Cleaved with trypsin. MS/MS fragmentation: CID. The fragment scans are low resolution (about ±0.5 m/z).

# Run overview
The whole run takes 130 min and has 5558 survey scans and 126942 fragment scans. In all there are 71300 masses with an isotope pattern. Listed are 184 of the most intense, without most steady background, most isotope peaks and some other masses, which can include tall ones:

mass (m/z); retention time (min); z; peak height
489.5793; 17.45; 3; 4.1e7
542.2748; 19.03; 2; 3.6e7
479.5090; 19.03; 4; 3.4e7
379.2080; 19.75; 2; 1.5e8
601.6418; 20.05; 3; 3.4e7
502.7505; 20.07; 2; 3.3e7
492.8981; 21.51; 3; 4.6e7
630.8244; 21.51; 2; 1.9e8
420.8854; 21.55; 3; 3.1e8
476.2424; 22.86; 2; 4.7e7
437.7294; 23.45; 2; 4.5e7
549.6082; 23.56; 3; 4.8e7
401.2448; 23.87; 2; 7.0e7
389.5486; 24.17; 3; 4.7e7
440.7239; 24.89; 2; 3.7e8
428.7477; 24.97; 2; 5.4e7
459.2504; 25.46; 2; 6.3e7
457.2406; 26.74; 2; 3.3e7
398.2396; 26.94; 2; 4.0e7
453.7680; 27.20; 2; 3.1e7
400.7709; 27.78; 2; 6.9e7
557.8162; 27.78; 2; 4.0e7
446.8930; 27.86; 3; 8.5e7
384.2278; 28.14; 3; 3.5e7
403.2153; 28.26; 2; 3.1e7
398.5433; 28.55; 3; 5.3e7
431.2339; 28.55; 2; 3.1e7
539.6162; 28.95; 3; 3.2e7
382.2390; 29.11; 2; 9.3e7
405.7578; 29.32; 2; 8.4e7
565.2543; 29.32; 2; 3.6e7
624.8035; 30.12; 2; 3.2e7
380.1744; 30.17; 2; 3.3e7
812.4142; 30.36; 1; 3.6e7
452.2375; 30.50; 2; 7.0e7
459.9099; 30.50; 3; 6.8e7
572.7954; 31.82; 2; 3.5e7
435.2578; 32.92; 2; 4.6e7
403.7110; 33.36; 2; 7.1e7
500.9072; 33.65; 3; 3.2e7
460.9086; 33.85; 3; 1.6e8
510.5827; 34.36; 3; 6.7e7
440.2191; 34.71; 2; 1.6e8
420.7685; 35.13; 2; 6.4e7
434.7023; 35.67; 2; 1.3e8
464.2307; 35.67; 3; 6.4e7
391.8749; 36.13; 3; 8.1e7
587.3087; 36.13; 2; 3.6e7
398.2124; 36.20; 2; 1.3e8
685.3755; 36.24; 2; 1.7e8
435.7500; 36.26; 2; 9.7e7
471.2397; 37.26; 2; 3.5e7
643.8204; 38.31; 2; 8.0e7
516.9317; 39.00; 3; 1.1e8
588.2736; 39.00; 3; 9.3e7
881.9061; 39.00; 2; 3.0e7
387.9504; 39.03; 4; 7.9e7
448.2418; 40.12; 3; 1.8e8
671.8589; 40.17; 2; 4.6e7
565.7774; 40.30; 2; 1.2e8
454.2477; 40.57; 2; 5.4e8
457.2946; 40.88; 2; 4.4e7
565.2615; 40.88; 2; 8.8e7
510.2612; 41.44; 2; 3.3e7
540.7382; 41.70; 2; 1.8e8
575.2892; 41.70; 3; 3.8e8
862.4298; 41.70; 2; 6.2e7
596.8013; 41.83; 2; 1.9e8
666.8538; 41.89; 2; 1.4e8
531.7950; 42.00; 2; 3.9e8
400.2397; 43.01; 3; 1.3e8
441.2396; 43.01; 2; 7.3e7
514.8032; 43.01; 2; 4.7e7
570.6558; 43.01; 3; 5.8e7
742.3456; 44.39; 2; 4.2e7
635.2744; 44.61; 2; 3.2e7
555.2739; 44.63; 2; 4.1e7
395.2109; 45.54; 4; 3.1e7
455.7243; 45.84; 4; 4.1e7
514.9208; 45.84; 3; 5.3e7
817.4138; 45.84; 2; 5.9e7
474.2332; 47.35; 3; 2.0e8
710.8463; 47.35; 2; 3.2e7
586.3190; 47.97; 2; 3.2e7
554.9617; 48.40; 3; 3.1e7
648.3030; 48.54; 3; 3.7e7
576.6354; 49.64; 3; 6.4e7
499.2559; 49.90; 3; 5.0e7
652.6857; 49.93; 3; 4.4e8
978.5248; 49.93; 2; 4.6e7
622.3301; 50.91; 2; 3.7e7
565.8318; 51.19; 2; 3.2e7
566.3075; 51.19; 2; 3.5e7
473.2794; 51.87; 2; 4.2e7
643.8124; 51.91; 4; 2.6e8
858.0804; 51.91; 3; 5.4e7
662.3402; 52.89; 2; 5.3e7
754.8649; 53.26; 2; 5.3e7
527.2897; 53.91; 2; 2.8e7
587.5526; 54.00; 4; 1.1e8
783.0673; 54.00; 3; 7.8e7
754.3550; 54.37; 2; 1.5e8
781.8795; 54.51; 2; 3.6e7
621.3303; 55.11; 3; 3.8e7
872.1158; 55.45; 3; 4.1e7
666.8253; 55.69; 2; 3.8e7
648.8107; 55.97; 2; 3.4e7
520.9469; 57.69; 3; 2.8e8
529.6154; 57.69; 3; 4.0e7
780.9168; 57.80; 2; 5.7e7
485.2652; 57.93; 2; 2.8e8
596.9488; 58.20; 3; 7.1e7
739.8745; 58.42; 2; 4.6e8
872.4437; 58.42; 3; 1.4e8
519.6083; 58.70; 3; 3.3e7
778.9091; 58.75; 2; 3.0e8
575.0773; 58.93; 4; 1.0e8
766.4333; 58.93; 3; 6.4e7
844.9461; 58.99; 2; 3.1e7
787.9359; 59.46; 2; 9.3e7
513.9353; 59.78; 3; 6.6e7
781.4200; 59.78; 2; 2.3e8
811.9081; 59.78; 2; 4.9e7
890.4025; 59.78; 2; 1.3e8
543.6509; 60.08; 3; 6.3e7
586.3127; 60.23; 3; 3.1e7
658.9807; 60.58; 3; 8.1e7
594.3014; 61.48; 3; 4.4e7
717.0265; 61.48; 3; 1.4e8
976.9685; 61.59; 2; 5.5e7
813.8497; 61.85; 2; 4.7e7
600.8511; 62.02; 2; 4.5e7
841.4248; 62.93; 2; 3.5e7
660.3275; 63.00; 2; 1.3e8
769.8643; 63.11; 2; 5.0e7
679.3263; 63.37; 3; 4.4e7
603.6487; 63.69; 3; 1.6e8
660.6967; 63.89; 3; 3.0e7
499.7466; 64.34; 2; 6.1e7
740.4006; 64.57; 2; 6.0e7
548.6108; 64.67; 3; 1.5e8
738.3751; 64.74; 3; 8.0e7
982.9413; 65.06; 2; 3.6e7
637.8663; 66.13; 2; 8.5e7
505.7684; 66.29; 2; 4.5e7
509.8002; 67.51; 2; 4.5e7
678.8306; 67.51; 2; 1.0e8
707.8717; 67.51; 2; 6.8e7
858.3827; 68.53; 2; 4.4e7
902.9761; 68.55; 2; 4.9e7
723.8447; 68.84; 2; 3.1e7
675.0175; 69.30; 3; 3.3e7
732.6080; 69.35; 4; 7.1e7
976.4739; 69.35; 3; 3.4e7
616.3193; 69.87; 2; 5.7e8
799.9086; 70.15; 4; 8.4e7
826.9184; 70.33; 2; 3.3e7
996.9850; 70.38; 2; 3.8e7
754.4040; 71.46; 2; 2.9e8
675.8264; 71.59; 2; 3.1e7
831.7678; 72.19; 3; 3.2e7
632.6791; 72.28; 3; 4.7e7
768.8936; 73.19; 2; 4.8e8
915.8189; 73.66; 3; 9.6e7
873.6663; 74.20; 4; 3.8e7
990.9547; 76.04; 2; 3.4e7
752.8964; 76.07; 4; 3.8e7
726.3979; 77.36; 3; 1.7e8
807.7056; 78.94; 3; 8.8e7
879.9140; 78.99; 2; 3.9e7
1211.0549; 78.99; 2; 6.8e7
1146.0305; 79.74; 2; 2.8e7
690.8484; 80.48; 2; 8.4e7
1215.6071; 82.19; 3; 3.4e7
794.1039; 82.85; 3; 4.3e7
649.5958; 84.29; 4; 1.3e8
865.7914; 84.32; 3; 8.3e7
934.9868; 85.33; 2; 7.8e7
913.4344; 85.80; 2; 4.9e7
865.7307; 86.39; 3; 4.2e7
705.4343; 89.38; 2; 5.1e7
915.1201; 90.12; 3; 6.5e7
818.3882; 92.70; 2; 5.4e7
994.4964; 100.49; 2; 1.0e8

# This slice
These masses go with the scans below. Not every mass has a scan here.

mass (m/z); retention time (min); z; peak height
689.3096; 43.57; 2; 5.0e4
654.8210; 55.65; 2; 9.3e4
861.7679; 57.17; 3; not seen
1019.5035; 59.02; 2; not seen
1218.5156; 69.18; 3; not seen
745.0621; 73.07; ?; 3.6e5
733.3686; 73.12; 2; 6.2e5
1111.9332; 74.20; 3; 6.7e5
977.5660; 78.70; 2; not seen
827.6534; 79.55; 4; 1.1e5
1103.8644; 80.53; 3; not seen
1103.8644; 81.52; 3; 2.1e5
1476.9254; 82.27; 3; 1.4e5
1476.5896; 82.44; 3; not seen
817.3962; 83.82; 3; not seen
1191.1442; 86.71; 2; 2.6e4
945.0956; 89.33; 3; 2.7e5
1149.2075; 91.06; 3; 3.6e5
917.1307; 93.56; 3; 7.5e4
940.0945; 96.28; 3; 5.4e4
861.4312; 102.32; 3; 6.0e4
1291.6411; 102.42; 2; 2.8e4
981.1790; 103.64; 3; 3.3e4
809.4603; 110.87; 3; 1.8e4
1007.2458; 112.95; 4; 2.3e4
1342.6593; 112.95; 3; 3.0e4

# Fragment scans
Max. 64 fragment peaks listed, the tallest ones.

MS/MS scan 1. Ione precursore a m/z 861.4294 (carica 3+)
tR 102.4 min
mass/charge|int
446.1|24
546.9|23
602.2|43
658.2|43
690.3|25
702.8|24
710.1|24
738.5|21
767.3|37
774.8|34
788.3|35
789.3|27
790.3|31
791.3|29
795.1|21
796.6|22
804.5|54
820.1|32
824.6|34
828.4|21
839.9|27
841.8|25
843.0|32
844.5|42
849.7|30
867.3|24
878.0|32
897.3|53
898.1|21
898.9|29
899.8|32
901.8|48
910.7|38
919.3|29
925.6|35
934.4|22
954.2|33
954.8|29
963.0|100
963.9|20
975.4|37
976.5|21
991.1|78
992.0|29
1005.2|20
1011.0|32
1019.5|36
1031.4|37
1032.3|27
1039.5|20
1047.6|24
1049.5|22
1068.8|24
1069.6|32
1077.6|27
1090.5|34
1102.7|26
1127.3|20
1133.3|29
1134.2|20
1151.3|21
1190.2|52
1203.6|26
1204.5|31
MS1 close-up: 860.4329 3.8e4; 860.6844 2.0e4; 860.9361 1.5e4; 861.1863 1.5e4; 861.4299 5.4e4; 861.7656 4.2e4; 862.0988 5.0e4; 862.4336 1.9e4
Fragment assignments:
446.1	y4
602.2	y6 +GV
788.3	y7 +W
1031.4	y9 +DQ
690.3	y12²⁺ +NSF
804.5	y14²⁺ +DI
897.3	y15²⁺ +W
963.0	y16²⁺ +M
975.4	b8
1090.5	b9 +D
1203.6	b10 +I
702.8	b12²⁺ +NS
991.1	b16²⁺
1068.8	b18²⁺ +GV
1190.2	b20²⁺ +EL
767.3	b13-H2O²⁺
1019.5	y17²⁺ or b17²⁺
976.5	b8+i
1032.3	y9+i
Top candidate: IFVQGIMWDINSFDQWGVELGK
Confidence: near certain, 99%

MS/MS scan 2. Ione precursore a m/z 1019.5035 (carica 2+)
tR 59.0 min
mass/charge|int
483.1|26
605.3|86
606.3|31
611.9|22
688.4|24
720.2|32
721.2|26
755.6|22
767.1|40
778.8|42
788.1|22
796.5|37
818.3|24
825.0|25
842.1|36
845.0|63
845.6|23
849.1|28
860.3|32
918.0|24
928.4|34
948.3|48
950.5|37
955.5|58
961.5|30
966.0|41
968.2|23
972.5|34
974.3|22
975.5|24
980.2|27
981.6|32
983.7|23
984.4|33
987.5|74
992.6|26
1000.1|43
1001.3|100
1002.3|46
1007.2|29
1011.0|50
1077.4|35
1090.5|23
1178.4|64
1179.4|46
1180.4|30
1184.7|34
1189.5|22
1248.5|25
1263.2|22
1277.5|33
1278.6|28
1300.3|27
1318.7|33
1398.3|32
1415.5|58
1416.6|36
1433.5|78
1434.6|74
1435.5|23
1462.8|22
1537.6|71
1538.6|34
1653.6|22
Fragment assignments:
605.3	y7
720.2	y8 +N(+0.98)
849.1	y9 +E
948.3	y10 +V
1077.4	y11 +E
1178.4	y12 +T
1277.5	y13 +V
1537.6	y15 +FL
860.3	b8
961.5	b9 +T
1090.5	b10 +E
1189.5	b11 +V
1318.7	b12 +E
1433.5	b13 +N(+0.98)
483.1	b5-H2O
1415.5	b13-H2O
606.3	y7+i
1179.4	y12+i
1278.6	y13+i
1416.6	b13-H2O+i
1434.6	b13+i
1538.6	y15+i
Top candidate: Q(+0.98)KGADFLVTEVEN(+0.98)GGSLGSK
Confidence: toss-up, 60%

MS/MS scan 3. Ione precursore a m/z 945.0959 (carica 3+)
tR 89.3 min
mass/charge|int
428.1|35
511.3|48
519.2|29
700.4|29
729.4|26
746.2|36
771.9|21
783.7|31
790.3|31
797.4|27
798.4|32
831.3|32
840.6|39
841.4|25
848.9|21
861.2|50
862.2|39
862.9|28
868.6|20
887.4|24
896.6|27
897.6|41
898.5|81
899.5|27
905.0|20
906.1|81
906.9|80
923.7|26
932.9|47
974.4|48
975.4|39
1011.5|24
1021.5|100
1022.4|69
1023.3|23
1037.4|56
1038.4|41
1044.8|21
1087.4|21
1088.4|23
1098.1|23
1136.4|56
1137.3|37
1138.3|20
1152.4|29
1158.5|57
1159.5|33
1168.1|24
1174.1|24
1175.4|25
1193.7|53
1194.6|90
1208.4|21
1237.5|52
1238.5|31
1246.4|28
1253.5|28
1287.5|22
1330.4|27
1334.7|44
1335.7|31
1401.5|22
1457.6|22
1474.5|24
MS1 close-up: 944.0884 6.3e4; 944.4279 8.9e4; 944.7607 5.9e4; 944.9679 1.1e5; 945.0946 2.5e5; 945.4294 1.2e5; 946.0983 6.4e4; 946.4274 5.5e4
Fragment assignments:
1021.5	y8
511.3	y8²⁺
1136.4	y9 +D
1237.5	y10 +T
1457.6	y12 +GY
729.4	y12²⁺
1098.1	y18²⁺
1208.4	b20²⁺
1330.4	b22²⁺ +LM
1246.4	b10-NH3
1088.4	a9
1022.4	y8+i
1137.3	y9+i
1238.5	y10+i
Top candidate: LDWSHNFTN(+0.98)M(+15.99)LGYTDPQFTELMR
Confidence: long shot, 25%
Alternatives: LDWSHNFTNMLGYTDPQFTELM(+15.99)R with an M+1 precursor, long shot, 20%

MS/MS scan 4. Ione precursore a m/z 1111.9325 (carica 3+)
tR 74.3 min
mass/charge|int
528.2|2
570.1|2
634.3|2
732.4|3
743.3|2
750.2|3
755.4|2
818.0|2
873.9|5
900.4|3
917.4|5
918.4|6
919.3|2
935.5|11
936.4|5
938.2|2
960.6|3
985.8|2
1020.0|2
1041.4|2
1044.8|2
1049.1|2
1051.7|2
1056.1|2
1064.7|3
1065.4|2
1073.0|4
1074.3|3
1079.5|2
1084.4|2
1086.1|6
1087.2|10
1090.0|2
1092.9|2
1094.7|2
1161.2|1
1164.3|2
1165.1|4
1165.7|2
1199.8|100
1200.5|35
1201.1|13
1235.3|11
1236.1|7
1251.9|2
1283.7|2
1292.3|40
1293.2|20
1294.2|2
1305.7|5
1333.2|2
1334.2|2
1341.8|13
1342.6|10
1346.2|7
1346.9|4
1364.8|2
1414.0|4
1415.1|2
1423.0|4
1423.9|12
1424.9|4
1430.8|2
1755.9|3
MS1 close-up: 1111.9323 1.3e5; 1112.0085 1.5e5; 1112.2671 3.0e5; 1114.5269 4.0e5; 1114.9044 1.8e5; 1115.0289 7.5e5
Fragment assignments:
1199.8	y22²⁺
1235.3	y23²⁺ +A
1292.3	y24²⁺ +N
1341.8	y25²⁺ +V
750.2	b7
935.5	b9 +NA
732.4	b7-H2O
918.4	b9-NH3
919.3	b9-NH3+i
936.4	b9+i
Top candidate: SSVTLYVNAPEPPQVLQELQPVTVQSGKPAR with an M+1 precursor
Confidence: very likely, 85%

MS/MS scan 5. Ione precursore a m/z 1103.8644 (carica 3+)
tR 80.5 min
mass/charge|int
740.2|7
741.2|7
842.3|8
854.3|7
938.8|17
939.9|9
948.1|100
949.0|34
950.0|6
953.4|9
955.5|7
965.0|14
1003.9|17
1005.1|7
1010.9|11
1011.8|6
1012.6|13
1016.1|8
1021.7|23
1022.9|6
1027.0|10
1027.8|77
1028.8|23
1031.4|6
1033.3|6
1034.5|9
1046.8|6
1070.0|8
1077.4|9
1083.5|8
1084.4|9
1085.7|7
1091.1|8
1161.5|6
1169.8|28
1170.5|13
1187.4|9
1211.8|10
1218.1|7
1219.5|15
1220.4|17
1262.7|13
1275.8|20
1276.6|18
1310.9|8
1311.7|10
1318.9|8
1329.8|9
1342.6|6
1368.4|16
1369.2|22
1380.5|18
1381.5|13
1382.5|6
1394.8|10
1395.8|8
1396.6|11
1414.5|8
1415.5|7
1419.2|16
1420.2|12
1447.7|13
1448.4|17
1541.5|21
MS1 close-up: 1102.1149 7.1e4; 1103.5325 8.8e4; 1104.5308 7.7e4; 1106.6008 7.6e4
Fragment assignments:
842.3	y7
955.5	y8 +I
1084.4	y9 +E
1342.6	y12 +GNS
948.1	y17²⁺
1170.5	y20²⁺ +EWQ(+0.98)
1219.5	y21²⁺ +V
1311.7	y23²⁺ +AL
1419.2	y25²⁺ +TN
1447.7	y26²⁺ +G
1027.8	y27³⁺ +W
1414.5	b12
1394.8	b25²⁺
740.2	b7-H2O
953.4	b9-NH3
1396.6	b12-H2O
1012.6	y18²⁺ or b18²⁺
1415.5	b12+i
Top candidate: EVWGTNALVEWQ(+0.98)PPKDDGNSEITGYFVQK with an M+1 precursor
Confidence: toss-up, 45%
Alternatives: EVWGTNALVEWQPPKDDGN(+0.98)SEITGYFVQK with an M+1 precursor, toss-up, 40%

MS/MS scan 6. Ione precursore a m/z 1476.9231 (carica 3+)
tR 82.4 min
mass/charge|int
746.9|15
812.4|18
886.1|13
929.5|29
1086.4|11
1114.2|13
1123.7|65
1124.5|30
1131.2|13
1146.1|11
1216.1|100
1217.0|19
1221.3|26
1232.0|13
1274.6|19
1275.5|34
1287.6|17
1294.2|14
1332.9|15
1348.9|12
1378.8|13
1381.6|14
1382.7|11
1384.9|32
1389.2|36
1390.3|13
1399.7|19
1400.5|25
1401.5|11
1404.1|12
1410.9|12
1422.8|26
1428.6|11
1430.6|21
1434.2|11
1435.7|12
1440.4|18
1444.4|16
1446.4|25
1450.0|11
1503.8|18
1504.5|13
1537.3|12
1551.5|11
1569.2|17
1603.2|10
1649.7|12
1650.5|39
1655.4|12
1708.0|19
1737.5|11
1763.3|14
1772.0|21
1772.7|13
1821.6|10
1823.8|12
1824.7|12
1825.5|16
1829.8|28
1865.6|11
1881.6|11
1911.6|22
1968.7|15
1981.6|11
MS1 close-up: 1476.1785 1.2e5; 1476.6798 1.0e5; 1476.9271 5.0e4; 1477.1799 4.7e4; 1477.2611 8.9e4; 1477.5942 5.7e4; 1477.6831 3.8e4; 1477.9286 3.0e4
Fragment assignments:
746.9	y13²⁺
929.5	y16²⁺ +SYD
1232.0	y21²⁺
1332.9	y23²⁺ +DS
1389.2	y24²⁺ +L
1504.5	y26²⁺ +DD
1650.5	y28²⁺ +YE
1708.0	y29²⁺ +D
1772.7	y30²⁺ +E
1829.8	y31²⁺ +D
1911.6	y32²⁺ +Y
1968.7	y33²⁺ +D
1384.9	y35³⁺ +SE
1287.6	y11-NH3
886.1	y15²⁺ or b7
Top candidate: LYSEDYDEDYEDDLDSGN(+0.98)WMDSYDSTSNDVHMYLPTK
Confidence: toss-up, 40%
Alternatives: LYSEDYDEDYEDDLDSGNWMDSYDSTSN(+0.98)DVHMYLPTK, long shot, 10%; LYSEDYDEDYEDDLDSGNWMDSYDSTSNDVHMYLPTK with an M+1 precursor, long shot, 10%

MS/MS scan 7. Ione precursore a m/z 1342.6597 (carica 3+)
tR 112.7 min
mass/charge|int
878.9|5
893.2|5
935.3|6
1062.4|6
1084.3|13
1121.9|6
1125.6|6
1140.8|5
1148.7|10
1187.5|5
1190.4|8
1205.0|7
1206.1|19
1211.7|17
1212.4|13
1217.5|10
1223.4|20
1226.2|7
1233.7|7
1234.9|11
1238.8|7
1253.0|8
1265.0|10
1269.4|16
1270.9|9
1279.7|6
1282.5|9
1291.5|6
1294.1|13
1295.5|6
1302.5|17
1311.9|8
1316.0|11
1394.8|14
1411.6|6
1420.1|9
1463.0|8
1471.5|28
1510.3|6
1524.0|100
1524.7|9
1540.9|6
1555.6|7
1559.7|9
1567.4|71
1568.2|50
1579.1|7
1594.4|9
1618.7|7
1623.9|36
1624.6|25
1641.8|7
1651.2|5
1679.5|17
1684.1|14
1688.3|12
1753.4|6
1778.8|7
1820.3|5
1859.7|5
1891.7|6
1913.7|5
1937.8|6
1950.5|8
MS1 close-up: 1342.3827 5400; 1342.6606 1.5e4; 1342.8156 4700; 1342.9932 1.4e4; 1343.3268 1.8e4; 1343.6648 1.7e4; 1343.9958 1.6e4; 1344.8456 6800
Fragment assignments:
1084.3	y19²⁺
1140.8	y20²⁺ +I
1190.4	y21²⁺ +V
1233.7	y22²⁺ +S
1524.0	y27²⁺
1567.4	y28²⁺ +S
1623.9	y29²⁺ +L
1688.3	y30²⁺ +Q
1753.4	y31²⁺ +M
893.2	b7
1187.5	b10-H2O
Top candidate: EEDFMQLSPQELISVISNDSLNVEKEEVVFEAVMK
Confidence: very likely, 90%

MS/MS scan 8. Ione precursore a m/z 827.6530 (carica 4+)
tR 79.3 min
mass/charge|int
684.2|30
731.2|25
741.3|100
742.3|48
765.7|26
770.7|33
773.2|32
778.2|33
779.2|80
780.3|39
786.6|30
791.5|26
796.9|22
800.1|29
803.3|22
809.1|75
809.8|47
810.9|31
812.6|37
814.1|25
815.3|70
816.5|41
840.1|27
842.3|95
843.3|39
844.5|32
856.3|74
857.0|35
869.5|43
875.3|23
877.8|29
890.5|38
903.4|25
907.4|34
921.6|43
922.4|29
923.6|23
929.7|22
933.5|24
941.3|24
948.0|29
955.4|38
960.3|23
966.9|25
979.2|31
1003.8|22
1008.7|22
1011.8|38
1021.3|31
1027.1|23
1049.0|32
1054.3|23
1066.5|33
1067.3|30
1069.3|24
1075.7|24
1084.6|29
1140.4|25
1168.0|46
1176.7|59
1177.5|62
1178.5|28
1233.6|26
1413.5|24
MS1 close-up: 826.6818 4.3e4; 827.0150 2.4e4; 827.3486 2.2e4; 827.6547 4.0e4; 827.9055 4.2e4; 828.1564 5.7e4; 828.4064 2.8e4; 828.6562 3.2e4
Fragment assignments:
684.2	y5
741.3	y6 +G
842.3	y7 +T
955.4	y8 +I
1084.6	y9 +E
948.0	y17²⁺
1413.5	b12
1069.3	b19²⁺
1177.5	b21²⁺ +SE
1233.6	b22²⁺ +I
1011.8	b18²⁺ or y18²⁺
742.3	y6+i
843.3	y7+i
Top candidate: EVWGTNALVEWQPPKDDGNSEITGYFVQK
Confidence: very likely, 90%

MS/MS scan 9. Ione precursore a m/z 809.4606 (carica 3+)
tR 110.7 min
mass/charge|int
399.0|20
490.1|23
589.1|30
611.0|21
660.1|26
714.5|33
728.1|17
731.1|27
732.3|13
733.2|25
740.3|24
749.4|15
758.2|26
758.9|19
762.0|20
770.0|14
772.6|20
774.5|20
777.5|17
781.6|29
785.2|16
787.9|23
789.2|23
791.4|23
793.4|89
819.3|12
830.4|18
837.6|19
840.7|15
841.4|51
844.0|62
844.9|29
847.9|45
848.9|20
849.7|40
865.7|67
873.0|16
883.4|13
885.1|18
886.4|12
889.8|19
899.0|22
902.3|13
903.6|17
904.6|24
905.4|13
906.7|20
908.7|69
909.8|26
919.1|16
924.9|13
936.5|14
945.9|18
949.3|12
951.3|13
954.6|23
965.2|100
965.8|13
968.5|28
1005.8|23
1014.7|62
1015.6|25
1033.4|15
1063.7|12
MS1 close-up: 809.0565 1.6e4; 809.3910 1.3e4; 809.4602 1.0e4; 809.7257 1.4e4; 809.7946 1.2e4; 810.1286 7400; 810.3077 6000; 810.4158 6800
Fragment assignments:
1033.4	y8
660.1	y11²⁺ +LTA
758.2	y13²⁺ +PV
793.4	y14²⁺ +A
844.0	y15²⁺ +T
908.7	y16²⁺ +E
965.2	y17²⁺ +L
1014.7	y18²⁺ +V
740.3	b7
841.4	b8 +T
Top candidate: DLAVVLETAPVLTALDIFVDRR
Confidence: very likely, 90%

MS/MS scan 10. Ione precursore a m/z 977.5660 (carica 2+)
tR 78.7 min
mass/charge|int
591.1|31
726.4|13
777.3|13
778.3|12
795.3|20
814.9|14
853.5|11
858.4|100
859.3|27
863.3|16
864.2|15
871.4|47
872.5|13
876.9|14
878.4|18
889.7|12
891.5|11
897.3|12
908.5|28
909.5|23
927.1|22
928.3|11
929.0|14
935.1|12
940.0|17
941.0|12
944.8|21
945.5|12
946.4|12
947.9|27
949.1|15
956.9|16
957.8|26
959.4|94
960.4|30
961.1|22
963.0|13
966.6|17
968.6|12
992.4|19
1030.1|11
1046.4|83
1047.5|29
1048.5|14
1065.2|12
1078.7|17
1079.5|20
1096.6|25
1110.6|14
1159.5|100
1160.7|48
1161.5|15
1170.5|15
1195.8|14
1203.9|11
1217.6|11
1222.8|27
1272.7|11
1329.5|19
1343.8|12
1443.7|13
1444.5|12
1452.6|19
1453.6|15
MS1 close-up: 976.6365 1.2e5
Fragment assignments:
591.1	y5
858.4	y8 +PAV
959.4	y9 +T
1046.4	y10 +S
1159.5	y11 +L
1272.7	y12 +I
1329.5	y13 +G
1443.7	y14 +N
814.9	y16²⁺ +GQ
871.4	y17²⁺ +I
795.3	b8
908.5	b9 +L
1096.6	b11 +ST
777.3	b8-H2O
1079.5	b11-NH3
968.6	parent-H2O²⁺
859.3	y8+i
960.4	y9+i
1047.5	y10+i
1160.7	y11+i
Top candidate: LVIGQNGILSTPAVSCIIR
Confidence: near certain, 99%

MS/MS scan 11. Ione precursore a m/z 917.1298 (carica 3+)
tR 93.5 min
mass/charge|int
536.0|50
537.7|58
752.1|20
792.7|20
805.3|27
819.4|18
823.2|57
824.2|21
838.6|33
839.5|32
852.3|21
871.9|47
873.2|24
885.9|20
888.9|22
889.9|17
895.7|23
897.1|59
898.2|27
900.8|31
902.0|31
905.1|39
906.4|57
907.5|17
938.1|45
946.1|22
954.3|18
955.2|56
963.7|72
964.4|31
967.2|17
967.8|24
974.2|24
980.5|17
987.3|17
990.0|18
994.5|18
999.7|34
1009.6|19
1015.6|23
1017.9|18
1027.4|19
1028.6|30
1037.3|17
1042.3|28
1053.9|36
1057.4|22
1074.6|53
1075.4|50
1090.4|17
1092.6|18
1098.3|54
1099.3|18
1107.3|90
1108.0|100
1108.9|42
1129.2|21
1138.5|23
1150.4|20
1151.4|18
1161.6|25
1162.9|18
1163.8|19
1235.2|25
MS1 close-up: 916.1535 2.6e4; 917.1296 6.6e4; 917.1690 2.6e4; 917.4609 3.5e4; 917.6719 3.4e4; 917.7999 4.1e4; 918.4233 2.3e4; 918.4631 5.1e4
Fragment assignments:
1074.6	y9
1161.6	y10 +S
906.4	y17²⁺
963.7	y18²⁺ +D
1107.3	y20²⁺ +TW
536.0	b5
823.2	b7 +TW
938.1	b8 +D
999.7	b19²⁺
1057.4	y9-NH3
824.2	b7+i
Top candidate: DSAYVTWDPPIIDGGSPIINYVVEK with an M+1 precursor
Confidence: likely, 65%

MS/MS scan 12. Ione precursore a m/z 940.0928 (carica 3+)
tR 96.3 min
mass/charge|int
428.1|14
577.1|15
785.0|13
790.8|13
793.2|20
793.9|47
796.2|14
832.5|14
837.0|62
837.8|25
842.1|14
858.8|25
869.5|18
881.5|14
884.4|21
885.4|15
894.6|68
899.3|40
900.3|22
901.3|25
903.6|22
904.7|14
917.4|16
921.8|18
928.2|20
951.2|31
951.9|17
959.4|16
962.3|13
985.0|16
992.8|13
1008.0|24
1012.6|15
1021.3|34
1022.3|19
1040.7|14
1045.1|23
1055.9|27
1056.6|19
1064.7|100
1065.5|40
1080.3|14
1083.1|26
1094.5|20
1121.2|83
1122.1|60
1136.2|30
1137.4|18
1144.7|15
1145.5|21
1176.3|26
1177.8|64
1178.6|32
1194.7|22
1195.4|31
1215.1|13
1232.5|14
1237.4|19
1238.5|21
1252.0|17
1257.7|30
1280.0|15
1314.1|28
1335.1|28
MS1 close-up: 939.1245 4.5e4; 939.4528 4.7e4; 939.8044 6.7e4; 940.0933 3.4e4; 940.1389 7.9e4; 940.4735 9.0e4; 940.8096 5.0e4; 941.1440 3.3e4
Fragment assignments: none made
Top candidate: not identified

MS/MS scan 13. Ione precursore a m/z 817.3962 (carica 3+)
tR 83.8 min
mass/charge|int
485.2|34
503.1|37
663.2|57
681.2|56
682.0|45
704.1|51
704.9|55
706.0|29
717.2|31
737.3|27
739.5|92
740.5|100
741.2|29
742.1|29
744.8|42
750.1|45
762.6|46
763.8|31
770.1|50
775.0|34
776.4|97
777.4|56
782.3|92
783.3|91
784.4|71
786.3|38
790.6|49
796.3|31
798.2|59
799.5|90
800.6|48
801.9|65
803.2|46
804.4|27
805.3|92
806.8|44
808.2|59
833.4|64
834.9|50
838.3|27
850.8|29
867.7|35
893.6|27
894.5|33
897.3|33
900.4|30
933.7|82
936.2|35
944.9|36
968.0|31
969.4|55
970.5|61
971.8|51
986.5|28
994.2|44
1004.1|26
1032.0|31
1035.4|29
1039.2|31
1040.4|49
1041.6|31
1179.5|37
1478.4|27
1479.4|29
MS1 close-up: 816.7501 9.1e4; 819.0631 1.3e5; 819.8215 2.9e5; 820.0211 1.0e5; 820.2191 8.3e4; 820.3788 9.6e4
Fragment assignments:
681.2	y5
796.3	y6 +D
1179.5	y9 +NLR
1479.4	y12 +GDQ
740.5	y12²⁺
798.2	y13²⁺ +D
1040.4	y17²⁺
737.3	y18³⁺ +E
485.2	b5
750.1	b14²⁺
838.3	b8-H2O
741.2	b14-H2O²⁺ or b14-NH3²⁺
Top candidate: VAAENQDKDGDQNLRDQIQHR
Confidence: long shot, 25%

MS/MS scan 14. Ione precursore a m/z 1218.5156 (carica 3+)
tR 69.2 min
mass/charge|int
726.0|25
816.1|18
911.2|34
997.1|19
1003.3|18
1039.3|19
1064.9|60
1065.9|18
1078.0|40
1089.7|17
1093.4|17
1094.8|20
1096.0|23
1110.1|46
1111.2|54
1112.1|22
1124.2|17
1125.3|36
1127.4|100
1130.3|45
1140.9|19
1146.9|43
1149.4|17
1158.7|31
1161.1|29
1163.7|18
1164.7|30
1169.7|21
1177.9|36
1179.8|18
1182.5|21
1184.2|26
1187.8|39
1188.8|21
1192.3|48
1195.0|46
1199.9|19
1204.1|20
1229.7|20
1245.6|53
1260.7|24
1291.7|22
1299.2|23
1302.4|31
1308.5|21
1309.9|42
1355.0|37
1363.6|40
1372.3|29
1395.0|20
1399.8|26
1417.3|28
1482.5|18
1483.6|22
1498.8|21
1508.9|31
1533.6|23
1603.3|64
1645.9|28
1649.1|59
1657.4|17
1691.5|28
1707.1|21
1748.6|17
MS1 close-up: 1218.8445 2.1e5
Fragment assignments:
911.2	y8
1039.3	y9 +Q
1078.0	y20²⁺
1187.8	y22²⁺ +GY
1245.6	y23²⁺ +D
1309.9	y24²⁺ +Q
1395.0	y26²⁺ +GL
1508.9	y28²⁺ +NN
1163.7	b10
1146.9	b21²⁺
1645.9	b30²⁺
Top candidate: YEGTWNNGLQDGYGTETYADGGTYQGQFTN(+0.98)GMR with an M+1 precursor
Confidence: likely, 80%

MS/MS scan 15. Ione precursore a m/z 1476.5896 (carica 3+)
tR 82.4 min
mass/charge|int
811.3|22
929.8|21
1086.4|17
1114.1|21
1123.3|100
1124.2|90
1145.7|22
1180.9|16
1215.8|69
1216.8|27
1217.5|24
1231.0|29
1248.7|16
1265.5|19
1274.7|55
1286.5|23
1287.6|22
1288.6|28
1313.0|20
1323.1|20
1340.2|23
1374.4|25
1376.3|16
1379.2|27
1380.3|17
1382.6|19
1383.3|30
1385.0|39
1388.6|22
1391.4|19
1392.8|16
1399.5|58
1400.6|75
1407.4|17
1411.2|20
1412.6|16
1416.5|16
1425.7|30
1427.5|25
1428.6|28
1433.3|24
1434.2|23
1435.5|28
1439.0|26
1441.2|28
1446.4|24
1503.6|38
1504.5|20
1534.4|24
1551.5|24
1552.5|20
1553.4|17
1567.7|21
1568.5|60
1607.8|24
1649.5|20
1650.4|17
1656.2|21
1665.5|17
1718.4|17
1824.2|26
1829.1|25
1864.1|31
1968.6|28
Fragment assignments:
1217.5	y10
1607.8	y14
1145.7	y19²⁺
1231.0	y21²⁺ +GN
1274.7	y22²⁺ +S
1446.4	y25²⁺ +DLD
1503.6	y26²⁺ +D
1568.5	y27²⁺ +E
1829.1	y31²⁺
1968.6	y33²⁺ +DY
1385.0	y35³⁺ +SE
1439.0	y36³⁺ +Y
1411.2	b23²⁺
1265.5	y22-H2O²⁺ or a10
1388.6	y24²⁺ or y12-NH3
Top candidate: LYSEDYDEDYEDDLDSGNWMDSYDSTSNDVHMYLPTK
Confidence: very likely, 90%

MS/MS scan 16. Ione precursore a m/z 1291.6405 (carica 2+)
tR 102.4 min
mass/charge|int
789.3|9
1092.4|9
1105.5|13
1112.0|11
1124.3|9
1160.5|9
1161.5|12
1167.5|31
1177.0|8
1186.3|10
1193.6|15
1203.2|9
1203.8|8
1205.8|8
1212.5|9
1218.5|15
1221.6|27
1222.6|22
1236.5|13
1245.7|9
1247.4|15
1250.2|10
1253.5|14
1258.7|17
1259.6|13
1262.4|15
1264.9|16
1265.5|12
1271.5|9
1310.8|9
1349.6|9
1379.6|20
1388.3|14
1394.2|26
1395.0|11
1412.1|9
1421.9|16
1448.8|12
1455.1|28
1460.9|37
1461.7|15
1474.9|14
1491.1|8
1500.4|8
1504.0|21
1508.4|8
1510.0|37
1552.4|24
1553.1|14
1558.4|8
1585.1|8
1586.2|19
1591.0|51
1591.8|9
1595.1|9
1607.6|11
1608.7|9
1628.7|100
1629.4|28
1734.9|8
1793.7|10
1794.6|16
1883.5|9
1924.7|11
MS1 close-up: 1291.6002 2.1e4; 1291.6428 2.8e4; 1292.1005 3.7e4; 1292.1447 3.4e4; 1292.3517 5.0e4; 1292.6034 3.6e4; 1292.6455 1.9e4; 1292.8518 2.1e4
Fragment assignments:
1265.5	y11
1379.6	y12 +N
1607.6	y14 +DI
1793.7	y15 +W
1924.7	y16 +M
1112.0	y19²⁺ +QGI
789.3	b7
1203.8	b10 +WDI
1160.5	y10-H2O
1161.5	y10-NH3 or y20²⁺
1608.7	y14+i
Top candidate: IFVQGIMWDINSFDQWGVELGK
Confidence: very likely, 90%

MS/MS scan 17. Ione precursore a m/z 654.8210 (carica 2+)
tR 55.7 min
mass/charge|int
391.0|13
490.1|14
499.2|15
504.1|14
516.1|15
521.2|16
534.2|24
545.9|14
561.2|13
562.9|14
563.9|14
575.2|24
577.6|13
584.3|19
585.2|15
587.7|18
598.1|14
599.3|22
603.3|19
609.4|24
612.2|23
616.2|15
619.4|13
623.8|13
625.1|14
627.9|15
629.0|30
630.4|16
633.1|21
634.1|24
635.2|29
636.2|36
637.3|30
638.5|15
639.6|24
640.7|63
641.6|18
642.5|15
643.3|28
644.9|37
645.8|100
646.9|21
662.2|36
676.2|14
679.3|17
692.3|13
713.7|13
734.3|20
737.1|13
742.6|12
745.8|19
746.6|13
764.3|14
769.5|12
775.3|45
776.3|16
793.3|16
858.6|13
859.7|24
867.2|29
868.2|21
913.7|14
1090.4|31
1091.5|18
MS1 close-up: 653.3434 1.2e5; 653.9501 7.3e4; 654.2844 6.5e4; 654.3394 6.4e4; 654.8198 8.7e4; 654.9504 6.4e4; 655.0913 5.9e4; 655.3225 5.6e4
Fragment assignments:
504.1	y4
575.2	y5 +A
662.2	y6 +S
775.3	y7 +L
1090.4	y10 +TDV
545.9	y10²⁺
534.2	b5
516.1	b5-H2O
645.8	parent-H2O²⁺
776.3	y7+i
1091.5	y10+i
Top candidate: SMTDVLSAEDIK
Confidence: very likely, 90%

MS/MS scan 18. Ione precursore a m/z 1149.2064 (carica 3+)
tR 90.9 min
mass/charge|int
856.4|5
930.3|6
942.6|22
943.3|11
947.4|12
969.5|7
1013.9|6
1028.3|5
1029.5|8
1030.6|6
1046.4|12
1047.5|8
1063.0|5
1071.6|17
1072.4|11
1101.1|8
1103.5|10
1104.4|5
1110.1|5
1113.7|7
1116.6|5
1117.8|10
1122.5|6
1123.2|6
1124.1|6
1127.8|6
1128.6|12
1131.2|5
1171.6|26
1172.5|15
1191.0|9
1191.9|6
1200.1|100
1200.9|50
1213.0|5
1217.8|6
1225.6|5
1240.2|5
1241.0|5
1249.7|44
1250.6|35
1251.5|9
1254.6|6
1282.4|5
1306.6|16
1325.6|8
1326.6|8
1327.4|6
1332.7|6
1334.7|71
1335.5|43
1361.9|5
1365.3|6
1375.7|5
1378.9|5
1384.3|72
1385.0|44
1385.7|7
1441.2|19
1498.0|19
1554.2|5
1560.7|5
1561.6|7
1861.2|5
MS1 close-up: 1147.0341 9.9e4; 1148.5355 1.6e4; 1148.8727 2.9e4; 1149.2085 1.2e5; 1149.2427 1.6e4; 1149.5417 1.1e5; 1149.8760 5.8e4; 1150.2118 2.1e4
Fragment assignments:
856.4	y8
969.5	y9 +I
1332.7	y12 +DM(+15.99)T
1013.9	y18²⁺
1071.6	y19²⁺ +D
1127.8	y20²⁺ +I
1171.6	y21²⁺ +S
1200.1	y22²⁺ +G
1249.7	y23²⁺ +V
1334.7	y25²⁺ +GL
1384.3	y26²⁺ +V
1498.0	y28²⁺ +NI
1554.2	y29²⁺ +L
947.4	b9
1046.4	b10 +V
1103.5	b11 +G
1191.0	y22-H2O²⁺
1325.6	y25-H2O²⁺
1029.5	b10-NH3
1030.6	b10-NH3+i
1047.5	b10+i
1104.4	b11+i
Top candidate: SSYLNIVGLVGSIDNDFC(+57.02)GTDM(+15.99)TIGTDSALHR with an M+1 precursor
Confidence: very likely, 85%

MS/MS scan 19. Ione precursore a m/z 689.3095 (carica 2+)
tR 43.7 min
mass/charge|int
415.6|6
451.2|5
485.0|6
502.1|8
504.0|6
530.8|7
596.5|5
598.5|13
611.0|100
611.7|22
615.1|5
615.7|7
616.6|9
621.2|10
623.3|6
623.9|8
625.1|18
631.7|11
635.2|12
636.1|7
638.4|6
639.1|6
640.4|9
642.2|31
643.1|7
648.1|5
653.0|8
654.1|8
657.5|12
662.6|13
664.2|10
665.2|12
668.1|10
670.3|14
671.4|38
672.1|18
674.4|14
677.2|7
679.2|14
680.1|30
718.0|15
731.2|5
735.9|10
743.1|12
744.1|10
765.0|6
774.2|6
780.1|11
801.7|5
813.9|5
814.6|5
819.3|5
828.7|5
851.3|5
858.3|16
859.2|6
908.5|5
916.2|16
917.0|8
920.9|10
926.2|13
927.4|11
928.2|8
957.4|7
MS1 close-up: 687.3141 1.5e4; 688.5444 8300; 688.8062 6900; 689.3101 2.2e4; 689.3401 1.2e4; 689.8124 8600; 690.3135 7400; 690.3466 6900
Fragment assignments:
642.2	y5
743.1	y6 +T
858.3	y7 +D
957.4	y8 +V
635.2	b6
625.1	y5-NH3
502.1	b5-H2O
680.1	parent-H2O²⁺
643.1	y5+i
859.2	y7+i
Top candidate: M(+15.99)DGTVDTPPC(+57.02)LR
Confidence: likely, 65%

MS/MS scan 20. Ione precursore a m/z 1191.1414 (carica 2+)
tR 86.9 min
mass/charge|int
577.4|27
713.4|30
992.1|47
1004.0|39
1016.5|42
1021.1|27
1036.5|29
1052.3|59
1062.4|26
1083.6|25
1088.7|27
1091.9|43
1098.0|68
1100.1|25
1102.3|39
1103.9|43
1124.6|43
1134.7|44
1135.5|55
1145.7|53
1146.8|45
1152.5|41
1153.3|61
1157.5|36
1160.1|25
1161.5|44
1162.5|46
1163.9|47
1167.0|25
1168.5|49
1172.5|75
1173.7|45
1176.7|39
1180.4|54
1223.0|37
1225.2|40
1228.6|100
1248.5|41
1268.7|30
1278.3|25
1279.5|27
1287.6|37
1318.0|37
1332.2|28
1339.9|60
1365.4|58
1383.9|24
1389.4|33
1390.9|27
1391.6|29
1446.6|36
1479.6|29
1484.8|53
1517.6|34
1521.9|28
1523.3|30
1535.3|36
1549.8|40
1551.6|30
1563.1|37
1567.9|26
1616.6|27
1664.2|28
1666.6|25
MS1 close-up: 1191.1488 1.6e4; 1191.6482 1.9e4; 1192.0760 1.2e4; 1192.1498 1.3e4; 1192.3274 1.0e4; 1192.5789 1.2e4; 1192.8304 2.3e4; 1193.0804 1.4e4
Fragment assignments:
577.4	y5
1016.5	y10
1228.6	y12 +PD
1484.8	y14 +KQ
1153.3	b10
1365.4	b12 +PD
1135.5	b10-H2O
1517.6	b14-H2O
Top candidate: YN(+0.98)TFGEALKQPDGIAVVGIFLK
Confidence: toss-up, 40%

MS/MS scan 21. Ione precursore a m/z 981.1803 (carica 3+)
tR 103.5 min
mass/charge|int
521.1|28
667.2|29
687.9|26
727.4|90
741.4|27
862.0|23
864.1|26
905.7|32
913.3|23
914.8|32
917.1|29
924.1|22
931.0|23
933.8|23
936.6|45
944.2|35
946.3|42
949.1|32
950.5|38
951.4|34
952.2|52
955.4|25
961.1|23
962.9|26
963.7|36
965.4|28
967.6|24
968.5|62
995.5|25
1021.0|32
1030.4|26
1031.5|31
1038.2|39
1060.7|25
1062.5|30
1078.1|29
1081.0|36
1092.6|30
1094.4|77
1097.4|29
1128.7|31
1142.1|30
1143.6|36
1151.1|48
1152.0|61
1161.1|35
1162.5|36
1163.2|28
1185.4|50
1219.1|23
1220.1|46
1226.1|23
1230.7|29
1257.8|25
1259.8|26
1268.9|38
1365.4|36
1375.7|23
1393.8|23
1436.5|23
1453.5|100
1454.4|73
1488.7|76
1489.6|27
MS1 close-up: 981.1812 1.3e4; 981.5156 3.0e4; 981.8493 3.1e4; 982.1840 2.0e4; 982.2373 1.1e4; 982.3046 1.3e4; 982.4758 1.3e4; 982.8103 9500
Fragment assignments:
667.2	y6
1453.5	y13
727.4	y13²⁺
862.0	y16²⁺ +VGI
1094.4	y21²⁺
1151.1	y22²⁺ +L
1257.8	y24²⁺ +DV
968.5	b9
1375.7	b14
1488.7	b15 +I
1436.5	y13-NH3
1142.1	y22-H2O²⁺
1454.4	y13+i
1489.6	b15+i
Top candidate: TIIVDVLDVPGPVGIPFLSDNLTNDSCK
Confidence: very likely, 90%

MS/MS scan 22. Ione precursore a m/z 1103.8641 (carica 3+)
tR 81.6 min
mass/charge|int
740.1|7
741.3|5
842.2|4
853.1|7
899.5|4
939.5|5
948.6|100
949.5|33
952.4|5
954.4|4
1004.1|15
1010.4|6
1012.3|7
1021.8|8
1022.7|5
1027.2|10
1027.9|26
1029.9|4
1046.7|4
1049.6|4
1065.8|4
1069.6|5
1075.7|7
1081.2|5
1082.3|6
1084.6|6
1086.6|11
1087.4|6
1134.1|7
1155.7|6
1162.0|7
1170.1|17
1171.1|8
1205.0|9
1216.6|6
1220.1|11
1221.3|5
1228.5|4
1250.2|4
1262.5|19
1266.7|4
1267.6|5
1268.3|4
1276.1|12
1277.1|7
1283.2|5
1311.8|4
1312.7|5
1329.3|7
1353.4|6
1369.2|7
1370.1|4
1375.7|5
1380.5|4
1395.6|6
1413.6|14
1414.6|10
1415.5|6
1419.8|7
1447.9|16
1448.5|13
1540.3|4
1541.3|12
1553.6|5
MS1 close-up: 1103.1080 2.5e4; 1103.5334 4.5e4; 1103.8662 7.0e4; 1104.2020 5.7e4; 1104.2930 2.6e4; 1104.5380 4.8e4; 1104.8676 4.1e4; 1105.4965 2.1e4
Fragment assignments:
1084.6	y9
948.6	y17²⁺
1170.1	y20²⁺ +EWQ
1311.8	y23²⁺ +ALV
1447.9	y26²⁺ +GTN
1027.9	y27³⁺ +W
1413.6	b12
1069.6	b19²⁺
1395.6	b12-H2O
1414.6	b12+i
Top candidate: EVWGTNALVEWQPPKDDGN(+0.98)SEITGYFVQK with an M+1 precursor
Confidence: very likely, 90%

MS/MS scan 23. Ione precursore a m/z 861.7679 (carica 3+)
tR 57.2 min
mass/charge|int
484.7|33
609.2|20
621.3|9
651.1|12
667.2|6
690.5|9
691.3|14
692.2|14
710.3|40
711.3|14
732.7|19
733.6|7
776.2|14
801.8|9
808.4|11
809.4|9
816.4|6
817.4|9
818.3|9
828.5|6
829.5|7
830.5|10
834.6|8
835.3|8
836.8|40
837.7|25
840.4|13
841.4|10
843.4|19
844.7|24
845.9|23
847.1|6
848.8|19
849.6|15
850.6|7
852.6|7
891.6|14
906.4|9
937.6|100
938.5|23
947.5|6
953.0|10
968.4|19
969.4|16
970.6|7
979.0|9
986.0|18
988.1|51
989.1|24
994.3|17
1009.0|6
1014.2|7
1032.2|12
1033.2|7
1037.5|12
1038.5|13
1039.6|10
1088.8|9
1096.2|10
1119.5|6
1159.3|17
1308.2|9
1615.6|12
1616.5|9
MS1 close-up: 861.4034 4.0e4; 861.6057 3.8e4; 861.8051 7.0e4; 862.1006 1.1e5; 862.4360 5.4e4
Fragment assignments:
968.4	y9
484.7	y9²⁺
732.7	y14²⁺
776.2	y15²⁺ +S
840.4	y16²⁺ +Q
937.6	y18²⁺ +PP
988.1	y19²⁺ +T
1037.5	y20²⁺ +V
609.2	b6
710.3	b7 +T
1119.5	b11
1615.6	b16
808.4	b16²⁺
979.0	y19-H2O²⁺
711.3	b7+i
1616.5	b16+i
Top candidate: DSPPLVTPPQSPPSSQPPAMTQAPR
Confidence: very likely, 90%

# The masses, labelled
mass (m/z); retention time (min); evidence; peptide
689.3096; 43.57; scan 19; M(+15.99)DGTVDTPPC(+57.02)LR (uncertain)
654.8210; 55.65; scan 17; SMTDVLSAEDIK
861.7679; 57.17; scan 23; DSPPLVTPPQSPPSSQPPAMTQAPR
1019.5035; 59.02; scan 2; Q(+0.98)KGADFLVTEVEN(+0.98)GGSLGSK (uncertain)
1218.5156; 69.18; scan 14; YEGTWNNGLQDGYGTETYADGGTYQGQFTN(+0.98)GMR with an M+1 precursor (uncertain)
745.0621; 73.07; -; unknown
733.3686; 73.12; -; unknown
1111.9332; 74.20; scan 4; SSVTLYVNAPEPPQVLQELQPVTVQSGKPAR with an M+1 precursor
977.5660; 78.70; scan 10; LVIGQNGILSTPAVSCIIR
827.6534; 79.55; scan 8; EVWGTNALVEWQPPKDDGNSEITGYFVQK
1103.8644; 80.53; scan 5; EVWGTNALVEWQ(+0.98)PPKDDGNSEITGYFVQK with an M+1 precursor (uncertain)
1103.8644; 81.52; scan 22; EVWGTNALVEWQPPKDDGN(+0.98)SEITGYFVQK with an M+1 precursor
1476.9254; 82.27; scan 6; LYSEDYDEDYEDDLDSGN(+0.98)WMDSYDSTSNDVHMYLPTK (only a guess)
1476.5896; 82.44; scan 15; LYSEDYDEDYEDDLDSGNWMDSYDSTSNDVHMYLPTK
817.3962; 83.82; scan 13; VAAENQDKDGDQNLRDQIQHR (only a guess)
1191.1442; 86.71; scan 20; YN(+0.98)TFGEALKQPDGIAVVGIFLK (only a guess)
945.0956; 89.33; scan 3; LDWSHNFTN(+0.98)M(+15.99)LGYTDPQFTELMR (only a guess)
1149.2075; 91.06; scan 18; SSYLNIVGLVGSIDNDFC(+57.02)GTDM(+15.99)TIGTDSALHR with an M+1 precursor
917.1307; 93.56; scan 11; DSAYVTWDPPIIDGGSPIINYVVEK with an M+1 precursor (uncertain)
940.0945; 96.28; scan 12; unknown
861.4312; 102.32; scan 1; IFVQGIMWDINSFDQWGVELGK
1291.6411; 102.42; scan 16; IFVQGIMWDINSFDQWGVELGK
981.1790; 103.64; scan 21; TIIVDVLDVPGPVGIPFLSDNLTNDSCK
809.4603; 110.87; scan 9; DLAVVLETAPVLTALDIFVDRR
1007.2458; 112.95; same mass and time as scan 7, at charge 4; EEDFMQLSPQELISVISNDSLNVEKEEVVFEAVMK
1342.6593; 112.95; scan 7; EEDFMQLSPQELISVISNDSLNVEKEEVVFEAVMK